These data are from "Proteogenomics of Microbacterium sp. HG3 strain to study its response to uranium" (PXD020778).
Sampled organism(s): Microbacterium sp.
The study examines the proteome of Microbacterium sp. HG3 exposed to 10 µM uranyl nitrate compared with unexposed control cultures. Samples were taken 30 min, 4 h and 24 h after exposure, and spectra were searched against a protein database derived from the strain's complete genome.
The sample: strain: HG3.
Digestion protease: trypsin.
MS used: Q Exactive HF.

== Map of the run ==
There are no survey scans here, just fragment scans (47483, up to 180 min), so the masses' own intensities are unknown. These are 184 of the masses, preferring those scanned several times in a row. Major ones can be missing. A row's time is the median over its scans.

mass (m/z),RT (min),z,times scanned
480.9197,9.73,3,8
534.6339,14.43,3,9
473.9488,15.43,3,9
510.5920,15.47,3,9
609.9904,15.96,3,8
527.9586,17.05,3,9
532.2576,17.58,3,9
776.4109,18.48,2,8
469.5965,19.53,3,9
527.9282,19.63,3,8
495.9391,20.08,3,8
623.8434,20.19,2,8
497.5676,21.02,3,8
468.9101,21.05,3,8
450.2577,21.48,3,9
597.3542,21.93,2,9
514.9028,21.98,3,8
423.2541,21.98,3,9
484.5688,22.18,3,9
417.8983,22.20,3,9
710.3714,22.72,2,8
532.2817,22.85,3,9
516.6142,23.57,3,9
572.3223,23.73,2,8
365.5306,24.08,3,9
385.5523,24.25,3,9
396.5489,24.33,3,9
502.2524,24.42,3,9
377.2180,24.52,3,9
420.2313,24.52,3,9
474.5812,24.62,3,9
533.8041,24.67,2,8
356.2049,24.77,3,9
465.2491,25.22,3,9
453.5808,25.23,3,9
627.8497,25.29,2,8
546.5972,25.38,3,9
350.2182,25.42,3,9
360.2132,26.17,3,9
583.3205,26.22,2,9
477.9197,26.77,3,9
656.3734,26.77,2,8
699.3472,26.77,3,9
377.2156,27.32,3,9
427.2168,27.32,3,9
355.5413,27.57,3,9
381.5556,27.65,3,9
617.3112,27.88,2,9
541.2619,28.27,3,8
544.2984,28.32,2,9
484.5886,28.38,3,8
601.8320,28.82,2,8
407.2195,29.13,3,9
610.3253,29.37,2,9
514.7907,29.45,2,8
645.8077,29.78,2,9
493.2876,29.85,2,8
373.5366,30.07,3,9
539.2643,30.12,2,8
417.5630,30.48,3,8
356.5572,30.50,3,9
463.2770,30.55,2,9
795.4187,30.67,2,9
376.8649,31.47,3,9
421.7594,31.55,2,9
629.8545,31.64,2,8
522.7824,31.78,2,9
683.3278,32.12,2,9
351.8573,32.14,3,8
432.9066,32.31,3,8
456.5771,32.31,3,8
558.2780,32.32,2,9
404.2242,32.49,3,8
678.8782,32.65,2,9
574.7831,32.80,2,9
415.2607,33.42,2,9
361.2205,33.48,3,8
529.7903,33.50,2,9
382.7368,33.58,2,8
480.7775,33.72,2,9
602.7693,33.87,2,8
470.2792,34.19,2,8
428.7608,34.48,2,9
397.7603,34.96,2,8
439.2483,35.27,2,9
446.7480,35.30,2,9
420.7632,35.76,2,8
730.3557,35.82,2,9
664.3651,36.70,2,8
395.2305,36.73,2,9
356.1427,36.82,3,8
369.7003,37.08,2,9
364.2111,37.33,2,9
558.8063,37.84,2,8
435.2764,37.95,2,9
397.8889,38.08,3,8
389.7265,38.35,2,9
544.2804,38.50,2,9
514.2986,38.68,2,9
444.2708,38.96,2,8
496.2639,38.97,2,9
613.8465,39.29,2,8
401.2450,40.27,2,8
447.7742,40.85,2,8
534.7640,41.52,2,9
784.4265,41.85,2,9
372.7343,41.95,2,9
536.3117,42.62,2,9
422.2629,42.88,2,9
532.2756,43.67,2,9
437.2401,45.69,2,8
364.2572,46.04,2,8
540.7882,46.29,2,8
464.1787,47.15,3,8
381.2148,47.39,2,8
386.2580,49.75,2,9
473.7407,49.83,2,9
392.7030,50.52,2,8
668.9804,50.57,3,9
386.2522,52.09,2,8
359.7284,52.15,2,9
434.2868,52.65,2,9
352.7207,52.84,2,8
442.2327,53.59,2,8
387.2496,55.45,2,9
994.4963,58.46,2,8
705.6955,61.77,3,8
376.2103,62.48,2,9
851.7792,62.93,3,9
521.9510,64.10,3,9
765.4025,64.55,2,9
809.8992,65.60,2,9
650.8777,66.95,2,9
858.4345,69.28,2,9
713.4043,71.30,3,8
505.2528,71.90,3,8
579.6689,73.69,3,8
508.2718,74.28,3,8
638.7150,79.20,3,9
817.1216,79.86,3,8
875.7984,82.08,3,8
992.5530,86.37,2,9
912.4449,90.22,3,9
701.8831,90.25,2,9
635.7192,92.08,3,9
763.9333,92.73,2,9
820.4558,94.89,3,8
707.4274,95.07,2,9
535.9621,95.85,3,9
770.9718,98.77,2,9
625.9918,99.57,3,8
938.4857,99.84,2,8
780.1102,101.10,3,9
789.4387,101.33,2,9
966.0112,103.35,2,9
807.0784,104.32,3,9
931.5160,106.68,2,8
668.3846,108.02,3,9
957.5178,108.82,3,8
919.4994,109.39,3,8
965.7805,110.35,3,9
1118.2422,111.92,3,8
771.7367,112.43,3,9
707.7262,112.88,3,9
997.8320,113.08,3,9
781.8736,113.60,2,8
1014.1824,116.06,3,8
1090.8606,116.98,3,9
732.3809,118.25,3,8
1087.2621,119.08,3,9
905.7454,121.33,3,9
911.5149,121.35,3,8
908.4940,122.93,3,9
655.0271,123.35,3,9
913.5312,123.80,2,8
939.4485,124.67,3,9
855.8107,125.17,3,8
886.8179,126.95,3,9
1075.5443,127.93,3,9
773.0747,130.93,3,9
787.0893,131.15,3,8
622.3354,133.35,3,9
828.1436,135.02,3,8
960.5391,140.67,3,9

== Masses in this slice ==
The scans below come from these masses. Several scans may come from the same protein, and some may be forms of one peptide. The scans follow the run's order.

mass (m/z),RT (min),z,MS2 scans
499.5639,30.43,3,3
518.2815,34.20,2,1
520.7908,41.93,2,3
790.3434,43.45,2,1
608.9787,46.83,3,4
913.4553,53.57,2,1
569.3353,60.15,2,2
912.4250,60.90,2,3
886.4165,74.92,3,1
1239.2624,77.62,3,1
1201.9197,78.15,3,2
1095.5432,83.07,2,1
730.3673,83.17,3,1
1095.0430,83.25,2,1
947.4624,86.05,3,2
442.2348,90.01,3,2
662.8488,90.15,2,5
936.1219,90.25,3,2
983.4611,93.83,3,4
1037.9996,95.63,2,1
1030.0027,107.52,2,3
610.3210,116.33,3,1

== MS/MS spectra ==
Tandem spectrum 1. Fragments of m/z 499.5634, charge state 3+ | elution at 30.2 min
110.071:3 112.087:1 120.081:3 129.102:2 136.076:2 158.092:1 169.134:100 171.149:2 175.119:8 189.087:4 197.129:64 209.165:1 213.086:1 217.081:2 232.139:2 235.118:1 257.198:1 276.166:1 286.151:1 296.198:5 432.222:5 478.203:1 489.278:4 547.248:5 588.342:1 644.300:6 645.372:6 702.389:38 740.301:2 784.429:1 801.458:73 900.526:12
Ion assignments: 175.12 y1 +R, 232.14 y2 +G, 432.22 y4 +AE, 547.25 y5 +D, 644.30 y6 +P, 740.30 b7, 158.09 y1-NH3, 110.07 H immonium, 112.09 R-NH3 immonium, 120.08 F immonium
Interpretation: FDPHGDAIPDAEGR [highly likely]

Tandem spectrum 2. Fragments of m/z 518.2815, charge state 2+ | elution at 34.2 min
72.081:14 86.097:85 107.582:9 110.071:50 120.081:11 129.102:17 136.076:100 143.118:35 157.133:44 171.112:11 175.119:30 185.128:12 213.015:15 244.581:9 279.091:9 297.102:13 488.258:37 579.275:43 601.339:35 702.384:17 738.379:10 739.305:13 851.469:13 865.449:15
Ion assignments: 175.12 y1 +R, 488.26 y4 +ANQ, 601.34 y5 +L, 702.38 y6 +T, 865.45 y7 +Y, 171.11 b2 +GL, 143.12 a2, 157.13 internal LA-CO, 185.13 internal LA, 86.10 L/I immonium, 136.08 Y immonium
Interpretation: GLYTLANQR [almost certain]

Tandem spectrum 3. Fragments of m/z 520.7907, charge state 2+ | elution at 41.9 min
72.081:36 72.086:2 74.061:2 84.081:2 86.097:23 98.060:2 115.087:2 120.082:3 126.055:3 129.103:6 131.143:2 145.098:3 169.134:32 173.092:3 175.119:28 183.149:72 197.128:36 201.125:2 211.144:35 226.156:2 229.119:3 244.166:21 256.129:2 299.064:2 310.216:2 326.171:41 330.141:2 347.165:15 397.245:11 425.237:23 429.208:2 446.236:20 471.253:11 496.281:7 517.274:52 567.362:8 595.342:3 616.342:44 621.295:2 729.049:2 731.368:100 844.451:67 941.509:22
Ion assignments: 175.12 y1 +R, 347.17 y3 +GD, 446.24 y4 +V, 517.27 y5 +A, 616.34 y6 +V, 731.37 y7 +D, 844.45 y8 +L, 941.51 y9 +P, 471.25 y9++, 197.13 b2 +VP, 310.22 b3 +L, 425.24 b4 +D, 595.34 b6 +VA, 330.14 y3-NH3, 429.21 y4-NH3, 169.13 a2, 397.25 a4, 183.15 internal PL-CO, 201.13 internal LD-CO, 211.14 internal PL, 229.12 internal LD, 326.17 internal PLD, 72.08 V immonium, 86.10 L/I immonium
Interpretation: VPLDVAVGDR [more likely than not]; VPIDVAVGDR [less likely]

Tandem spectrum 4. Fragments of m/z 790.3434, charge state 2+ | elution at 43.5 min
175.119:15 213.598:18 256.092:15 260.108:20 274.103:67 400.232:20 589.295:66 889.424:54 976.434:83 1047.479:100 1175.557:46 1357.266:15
Ion assignments: 175.12 y1 +R, 589.30 y5, 889.42 y7 +WN, 976.43 y8 +S, 1047.48 y9 +A, 1175.56 y10 +Q, 274.10 b3 +DGT, 256.09 b3-H2O, 260.11 internal MQ
Interpretation: DGTMQASWNPSTER [almost certain]

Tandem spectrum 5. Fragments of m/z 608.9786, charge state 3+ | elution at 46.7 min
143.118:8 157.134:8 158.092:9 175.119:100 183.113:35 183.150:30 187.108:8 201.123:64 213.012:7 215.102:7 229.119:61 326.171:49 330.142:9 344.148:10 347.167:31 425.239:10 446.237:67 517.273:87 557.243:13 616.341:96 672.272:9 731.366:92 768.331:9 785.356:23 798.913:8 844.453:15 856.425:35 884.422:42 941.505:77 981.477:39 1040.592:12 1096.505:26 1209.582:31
Ion assignments: 175.12 y1 +R, 347.17 y3 +GD, 446.24 y4 +V, 517.27 y5 +A, 616.34 y6 +V, 731.37 y7 +D, 844.45 y8 +L, 941.51 y9 +P, 798.91 y15++, 856.43 y16++ +D, 229.12 b2 +ID, 344.15 b3 +D, 785.36 b7, 884.42 b8 +V, 981.48 b9 +P, 1209.58 b11 +LD, 158.09 y1-NH3, 330.14 y3-NH3, 768.33 b7-NH3, 201.12 a2, 187.11 internal DV-CO, 215.10 internal DV, 326.17 internal PLD, 425.24 internal VPLD
Interpretation: IDDNGNRVPLDVAVGDR [more likely than not]; IDDNGNRVPIDVAVGDR [less likely]

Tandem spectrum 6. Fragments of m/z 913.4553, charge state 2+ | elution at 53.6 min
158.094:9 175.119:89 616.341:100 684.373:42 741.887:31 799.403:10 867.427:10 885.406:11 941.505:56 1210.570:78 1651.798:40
Ion assignments: 175.12 y1 +R, 616.34 y6, 941.51 y9 +PLD, 684.37 y13++, 741.89 y14++ +N(deam), 799.40 y15++ +D, 885.41 b8, 1210.57 b11 +PLD, 1651.80 b16, 158.09 y1-NH3
Interpretation: IDDN(deam)GNRVPLDVAVGDR [about even]; IDDN(deam)GNRVPIDVAVGDR [less likely]

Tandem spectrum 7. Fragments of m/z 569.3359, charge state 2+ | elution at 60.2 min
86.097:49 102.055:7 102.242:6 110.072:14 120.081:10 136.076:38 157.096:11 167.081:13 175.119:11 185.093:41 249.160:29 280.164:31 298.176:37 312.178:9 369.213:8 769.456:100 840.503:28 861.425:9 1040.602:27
Ion assignments: 175.12 y1 +R, 769.46 y7, 840.50 y8 +A, 1040.60 y10 +SL, 185.09 b2 +PS, 298.18 b3 +L, 369.21 b4 +A, 167.08 b2-H2O, 280.16 b3-H2O, 157.10 a2, 86.10 L/I immonium, 102.06 E immonium
Interpretation: PSLAPAIAEIR [almost certain]

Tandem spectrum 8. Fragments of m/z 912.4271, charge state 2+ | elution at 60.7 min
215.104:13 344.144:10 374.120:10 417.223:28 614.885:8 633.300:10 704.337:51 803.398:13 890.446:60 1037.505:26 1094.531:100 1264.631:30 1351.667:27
Ion assignments: 417.22 y4, 633.30 y6 +TD, 704.34 y7 +A, 803.40 y8 +V, 890.45 y9 +S, 1037.51 y10 +F, 1094.53 y11 +G, 1264.63 y13 +GL, 1351.67 y14 +S, 215.10 b2 +VD, 344.14 b3 +E, 374.12 internal DEE
Interpretation: VDEESGLGFSVATDANGR [almost certain]

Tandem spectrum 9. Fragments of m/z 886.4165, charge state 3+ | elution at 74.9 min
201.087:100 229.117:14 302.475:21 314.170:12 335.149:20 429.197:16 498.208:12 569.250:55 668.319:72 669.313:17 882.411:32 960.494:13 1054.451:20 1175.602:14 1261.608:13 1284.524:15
Ion assignments: 335.15 y2 +C(cam)R, 498.21 y3 +Y, 569.25 y4 +A, 668.32 y5 +V, 882.41 y7 +DV, 1054.45 y9 +GD, 201.09 b2 +AE, 314.17 b3 +L, 429.20 b4 +D, 229.12 internal LD
Interpretation: AELDVIYRDGAGLNDGDDVVAYC(cam)R selected as M+1 [highly likely]

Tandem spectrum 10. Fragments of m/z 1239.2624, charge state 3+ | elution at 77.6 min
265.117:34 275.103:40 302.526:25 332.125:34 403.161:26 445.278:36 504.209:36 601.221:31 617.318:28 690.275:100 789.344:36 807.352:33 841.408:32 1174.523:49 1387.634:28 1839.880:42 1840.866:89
Ion assignments: 445.28 y4, 617.32 y6 +GD, 841.41 y8 +SH, 1174.52 y10 +WM(ox), 1387.63 y12 +NV, 1839.88 y16, 807.35 b8, 275.10 b2-H2O, 332.13 b3-H2O, 403.16 b4-H2O, 504.21 b5-H2O, 690.28 b7-H2O, 789.34 b8-H2O, 265.12 a2
Interpretation: EYGATDAVITGDGGTLLGGQPVQQNVWM(ox)SHGDQVAK [about even]

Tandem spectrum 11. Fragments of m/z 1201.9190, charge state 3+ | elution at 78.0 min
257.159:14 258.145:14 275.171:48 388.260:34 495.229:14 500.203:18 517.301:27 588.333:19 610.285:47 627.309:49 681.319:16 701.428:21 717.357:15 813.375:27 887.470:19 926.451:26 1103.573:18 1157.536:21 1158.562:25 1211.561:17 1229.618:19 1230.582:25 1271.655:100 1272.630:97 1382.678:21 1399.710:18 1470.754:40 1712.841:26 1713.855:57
Ion assignments: 275.17 y2 +QK, 388.26 y3 +I, 517.30 y4 +E, 588.33 y5 +A, 701.43 y6 +L, 887.47 y8 +AD, 1103.57 y10 +SE, 1271.66 y12 +AP, 1399.71 y13 +Q, 1470.75 y14 +A, 1712.84 y18, 627.31 b7, 1272.63 b14, 258.15 y2-NH3, 1382.68 y13-NH3, 610.29 b7-NH3, 681.32 b8-NH3, 1157.54 b13-H2O, 500.20 internal PSEAD
Interpretation: AAENAGIASSTTTPTGSGFGIGGGAAQAPSEADLAEIQK [highly likely]

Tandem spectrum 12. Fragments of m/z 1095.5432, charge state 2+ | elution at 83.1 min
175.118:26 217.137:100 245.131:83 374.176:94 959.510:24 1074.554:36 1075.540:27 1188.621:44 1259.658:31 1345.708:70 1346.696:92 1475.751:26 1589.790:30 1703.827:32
Ion assignments: 175.12 y1 +R, 959.51 y8, 1074.55 y9 +D, 1345.71 y12 +SAI, 245.13 b2 +MI, 374.18 b3 +E, 217.14 a2
Interpretation: MIEINNESAIDVDETVLQR selected as M+1 [more likely than not]; MIEINN(deam)ESAIDVDETVLQR [less likely]; MIEINNESAIDVDETVLQ(deam)R [less likely]

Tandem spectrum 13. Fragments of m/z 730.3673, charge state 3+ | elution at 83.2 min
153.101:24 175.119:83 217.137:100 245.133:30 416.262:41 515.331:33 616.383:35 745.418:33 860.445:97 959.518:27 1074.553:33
Ion assignments: 175.12 y1 +R, 416.26 y3 +LQ, 515.33 y4 +V, 616.38 y5 +T, 745.42 y6 +E, 860.45 y7 +D, 959.52 y8 +V, 1074.55 y9 +D, 245.13 b2 +MI, 217.14 a2
Interpretation: MIEINNESAIDVDETVLQR [almost certain]

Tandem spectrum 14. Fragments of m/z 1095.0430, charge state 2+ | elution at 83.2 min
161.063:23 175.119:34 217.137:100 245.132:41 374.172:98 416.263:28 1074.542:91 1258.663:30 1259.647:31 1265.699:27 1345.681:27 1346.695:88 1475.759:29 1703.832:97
The same neutral mass as scan 13, in a different charge state and at about the same time. Shared peaks include that scan's b2, y1, y3 and y9.
Ion assignments: 175.12 y1 +R, 416.26 y3 +LQ, 1074.54 y9, 1258.66 y11 +AI, 1345.68 y12 +S, 245.13 b2 +MI, 374.17 b3 +E, 217.14 a2
Interpretation: MIEINNESAIDVDETVLQR [highly likely]

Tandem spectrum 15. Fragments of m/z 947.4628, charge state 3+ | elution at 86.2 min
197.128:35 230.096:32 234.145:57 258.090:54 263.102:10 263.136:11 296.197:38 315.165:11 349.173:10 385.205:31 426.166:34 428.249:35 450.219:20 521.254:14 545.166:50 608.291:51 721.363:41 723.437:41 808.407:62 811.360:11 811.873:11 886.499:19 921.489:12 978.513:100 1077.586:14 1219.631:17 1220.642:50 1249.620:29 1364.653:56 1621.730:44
Ion assignments: 234.15 y2 +SK, 349.17 y3 +D, 450.22 y4 +T, 521.25 y5 +A, 608.29 y6 +S, 721.36 y7 +L, 808.41 y8 +S, 921.49 y9 +L, 978.51 y10 +G, 1077.59 y11 +V, 1249.62 y13 +GD, 1364.65 y14 +D, 1621.73 y16 +PC(cam), 811.36 y16++, 315.17 b3 +AKD, 428.25 b4 +I, 723.44 b7 +PVV, 886.50 b8 +Y, 1219.63 b11 +FDA, 197.13 internal PV, 230.10 internal PC(cam)-CO, 258.09 internal PC(cam), 263.10 internal FD, 263.14 internal VY, 296.20 internal PVV, 385.21 internal DVGL, 426.17 internal YFD, 545.17 internal PC(cam)DGD
Interpretation: AKDIPVVYFDAPC(cam)DGDVGLSLSATDSK [almost certain]

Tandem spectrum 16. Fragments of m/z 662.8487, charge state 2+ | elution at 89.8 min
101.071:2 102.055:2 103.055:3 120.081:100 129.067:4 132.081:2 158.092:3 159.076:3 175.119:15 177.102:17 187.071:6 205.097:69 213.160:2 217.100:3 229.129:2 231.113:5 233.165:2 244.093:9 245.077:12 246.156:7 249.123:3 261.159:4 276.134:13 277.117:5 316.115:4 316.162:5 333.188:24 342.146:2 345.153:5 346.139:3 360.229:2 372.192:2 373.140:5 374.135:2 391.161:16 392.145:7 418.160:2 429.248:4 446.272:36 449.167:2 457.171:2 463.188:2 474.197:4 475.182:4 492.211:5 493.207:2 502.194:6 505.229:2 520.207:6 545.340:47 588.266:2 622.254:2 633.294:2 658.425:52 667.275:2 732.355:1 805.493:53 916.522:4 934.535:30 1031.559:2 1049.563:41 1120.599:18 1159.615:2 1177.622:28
Ion assignments: 175.12 y1 +R, 246.16 y2 +A, 333.19 y3 +S, 446.27 y4 +L, 545.34 y5 +V, 658.43 y6 +L, 805.49 y7 +F, 934.54 y8 +E, 1049.56 y9 +D, 1120.60 y10 +A, 1177.62 y11 +G, 205.10 b2 +FG, 276.13 b3 +A, 391.16 b4 +D, 520.21 b5 +E, 667.28 b6 +F, 158.09 y1-NH3, 229.13 y2-NH3, 316.16 y3-NH3, 429.25 y4-NH3, 916.52 y8-H2O, 1031.56 y9-H2O, 1159.62 y11-H2O, 502.19 b5-H2O, 177.10 a2, 492.21 a5, 101.07 internal GA-CO, 129.07 internal GA, 159.08 internal SA, 187.07 internal AD, 213.16 internal LV, 233.17 internal FL-CO, 244.09 internal GAD, 245.08 internal DE, 249.12 internal EF-CO, 261.16 internal FL, 277.12 internal EF, 316.12 internal ADE, 360.23 internal FLV, 374.14 internal DEF-H2O, 392.15 internal DEF, 505.23 internal DEFL, 102.06 E immonium, 120.08 F immonium
Interpretation: FGADEFLVLSAR [almost certain]

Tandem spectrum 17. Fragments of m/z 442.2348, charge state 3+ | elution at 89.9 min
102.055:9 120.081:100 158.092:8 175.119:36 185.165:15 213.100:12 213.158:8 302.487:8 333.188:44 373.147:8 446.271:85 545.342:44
The same neutral mass as scan 16, at another charge and at about the same time. The peaks in common include that scan's y1, y3, y4 and y5.
Ion assignments: 175.12 y1 +R, 333.19 y3 +SA, 446.27 y4 +L, 545.34 y5 +V, 158.09 y1-NH3, 373.15 b4-H2O, 185.17 internal LV-CO, 213.16 internal LV, 102.06 E immonium, 120.08 F immonium
Interpretation: FGADEFLVLSAR [highly likely]

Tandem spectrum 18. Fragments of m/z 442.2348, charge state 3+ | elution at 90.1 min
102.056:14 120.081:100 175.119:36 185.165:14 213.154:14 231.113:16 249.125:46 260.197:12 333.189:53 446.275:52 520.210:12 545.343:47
Same precursor as scan 17 and at about the same time. Recurring here: scan 17's y1, y3, y4 and y5.
Ion assignments: 175.12 y1 +R, 333.19 y3 +SA, 446.28 y4 +L, 545.34 y5 +V, 520.21 b5, 102.06 E immonium, 120.08 F immonium
Interpretation: FGADEFLVLSAR [highly likely]

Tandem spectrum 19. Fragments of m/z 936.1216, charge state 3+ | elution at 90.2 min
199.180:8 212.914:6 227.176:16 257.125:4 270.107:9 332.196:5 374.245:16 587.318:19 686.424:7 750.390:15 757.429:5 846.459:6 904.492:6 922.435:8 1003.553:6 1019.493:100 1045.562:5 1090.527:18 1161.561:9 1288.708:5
Ion assignments: 587.32 y6, 750.39 y7 +Y, 922.44 y9 +GD, 1019.49 y10 +P, 1090.53 y11 +A, 1161.56 y12 +A, 227.18 b2 +LI, 374.25 b3 +F, 686.42 b7, 846.46 b8 +C(cam), 199.18 a2, 270.11 internal PGD, 332.20 internal FLA
Interpretation: LIFLAGAC(cam)PLNDDGSTAAPGDYAAQAAR [highly likely]

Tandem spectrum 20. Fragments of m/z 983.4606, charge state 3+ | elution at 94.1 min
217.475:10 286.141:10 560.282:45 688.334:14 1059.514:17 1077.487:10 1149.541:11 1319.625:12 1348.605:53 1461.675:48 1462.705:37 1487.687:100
Ion assignments: 560.28 y5, 688.33 y6 +Q, 1059.51 y9 +EEL, 1487.69 y13, 1077.49 b9, 1348.61 b12 +AAE, 1461.68 b13 +I, 1149.54 y21-H2O++
Interpretation: EFAREDESIAAEIPAMEEELQGAQER [about even]

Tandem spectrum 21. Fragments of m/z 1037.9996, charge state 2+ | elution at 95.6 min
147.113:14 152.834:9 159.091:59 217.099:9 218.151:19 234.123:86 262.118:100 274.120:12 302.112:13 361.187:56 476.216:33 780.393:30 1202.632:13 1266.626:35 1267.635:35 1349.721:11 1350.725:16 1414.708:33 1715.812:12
Ion assignments: 147.11 y1 +K, 218.15 y2 +A, 780.39 y7, 1266.63 y12, 262.12 b2 +NF, 361.19 b3 +V, 476.22 b4 +D, 1202.63 y12-CH4SO, 234.12 a2, 274.12 internal DW-CO, 302.11 internal DW, 159.09 W immonium, 1267.64 y12 isotope
Interpretation: NFVDWFGSTQISNM(ox)TIAK [highly likely]

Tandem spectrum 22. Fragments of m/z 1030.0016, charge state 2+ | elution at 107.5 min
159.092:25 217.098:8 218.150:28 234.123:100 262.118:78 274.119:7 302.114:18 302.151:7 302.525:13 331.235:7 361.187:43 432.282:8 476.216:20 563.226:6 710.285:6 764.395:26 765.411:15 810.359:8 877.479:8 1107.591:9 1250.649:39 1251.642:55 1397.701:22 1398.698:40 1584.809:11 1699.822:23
Compared with scan 21, the neutral mass is about 16.00 Da lighter. Shared peaks include scan 21's b2, b3, b4 and y2. Moved by the same mass: that scan's y7 to 764.40, y12 to 1250.65.
Ion assignments: 218.15 y2 +AK, 331.24 y3 +I, 432.28 y4 +T, 764.40 y7 +SNM, 877.48 y8 +I, 1250.65 y12, 1397.70 y13 +F, 262.12 b2 +NF, 361.19 b3 +V, 476.22 b4 +D, 234.12 a2, 274.12 internal DW-CO, 302.11 internal DW, 159.09 W immonium, 1251.64 y12 isotope
Interpretation: NFVDWFGSTQISNMTIAK [almost certain]

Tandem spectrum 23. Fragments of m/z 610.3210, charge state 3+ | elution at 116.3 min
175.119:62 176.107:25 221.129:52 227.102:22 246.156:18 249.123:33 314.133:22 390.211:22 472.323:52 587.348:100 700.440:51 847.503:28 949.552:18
Ion assignments: 175.12 y1 +R, 246.16 y2 +A, 472.32 y4 +LI, 587.35 y5 +D, 700.44 y6 +I, 847.50 y7 +F, 249.12 b2 +FT, 221.13 a2, 227.10 internal PE, 314.13 internal PES
Interpretation: FTATPESFTFIDLIAR [highly likely]

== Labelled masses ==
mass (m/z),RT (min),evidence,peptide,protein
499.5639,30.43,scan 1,FDPHGDAIPDAEGR,-
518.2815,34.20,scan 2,GLYTLANQR,-
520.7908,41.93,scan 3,VPLDVAVGDR (I or L uncertain),groES
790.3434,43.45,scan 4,DGTMQASWNPSTER,-
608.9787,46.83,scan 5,IDDNGNRVPLDVAVGDR (I or L uncertain),groES
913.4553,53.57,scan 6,IDDN(deam)GNRVPLDVAVGDR (I or L uncertain),groES
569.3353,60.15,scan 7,PSLAPAIAEIR,-
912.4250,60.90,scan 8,VDEESGLGFSVATDANGR,-
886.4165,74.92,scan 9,AELDVIYRDGAGLNDGDDVVAYC(cam)R selected as M+1,-
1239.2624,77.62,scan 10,EYGATDAVITGDGGTLLGGQPVQQNVWM(ox)SHGDQVAK (uncertain),-
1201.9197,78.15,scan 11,AAENAGIASSTTTPTGSGFGIGGGAAQAPSEADLAEIQK,-
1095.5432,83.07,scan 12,MIEINNESAIDVDETVLQR selected as M+1 (uncertain),-
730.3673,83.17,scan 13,MIEINNESAIDVDETVLQR,-
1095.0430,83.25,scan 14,MIEINNESAIDVDETVLQR,-
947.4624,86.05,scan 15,AKDIPVVYFDAPC(cam)DGDVGLSLSATDSK,-
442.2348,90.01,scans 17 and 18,FGADEFLVLSAR,groES
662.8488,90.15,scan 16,FGADEFLVLSAR,groES
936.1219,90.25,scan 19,LIFLAGAC(cam)PLNDDGSTAAPGDYAAQAAR,-
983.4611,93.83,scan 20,EFAREDESIAAEIPAMEEELQGAQER (uncertain),-
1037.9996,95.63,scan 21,NFVDWFGSTQISNM(ox)TIAK,-
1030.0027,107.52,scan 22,NFVDWFGSTQISNMTIAK,-
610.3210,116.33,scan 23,FTATPESFTFIDLIAR,-

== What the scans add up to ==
- Scans 3, 5, 6, 16, 17 and 18: 3 peptides of Co-chaperone GroES (groES, A0ACD4B8W6, Microbacterium maritypicum). These scans cover residues 50-66 and 79-90 of its 98 residues.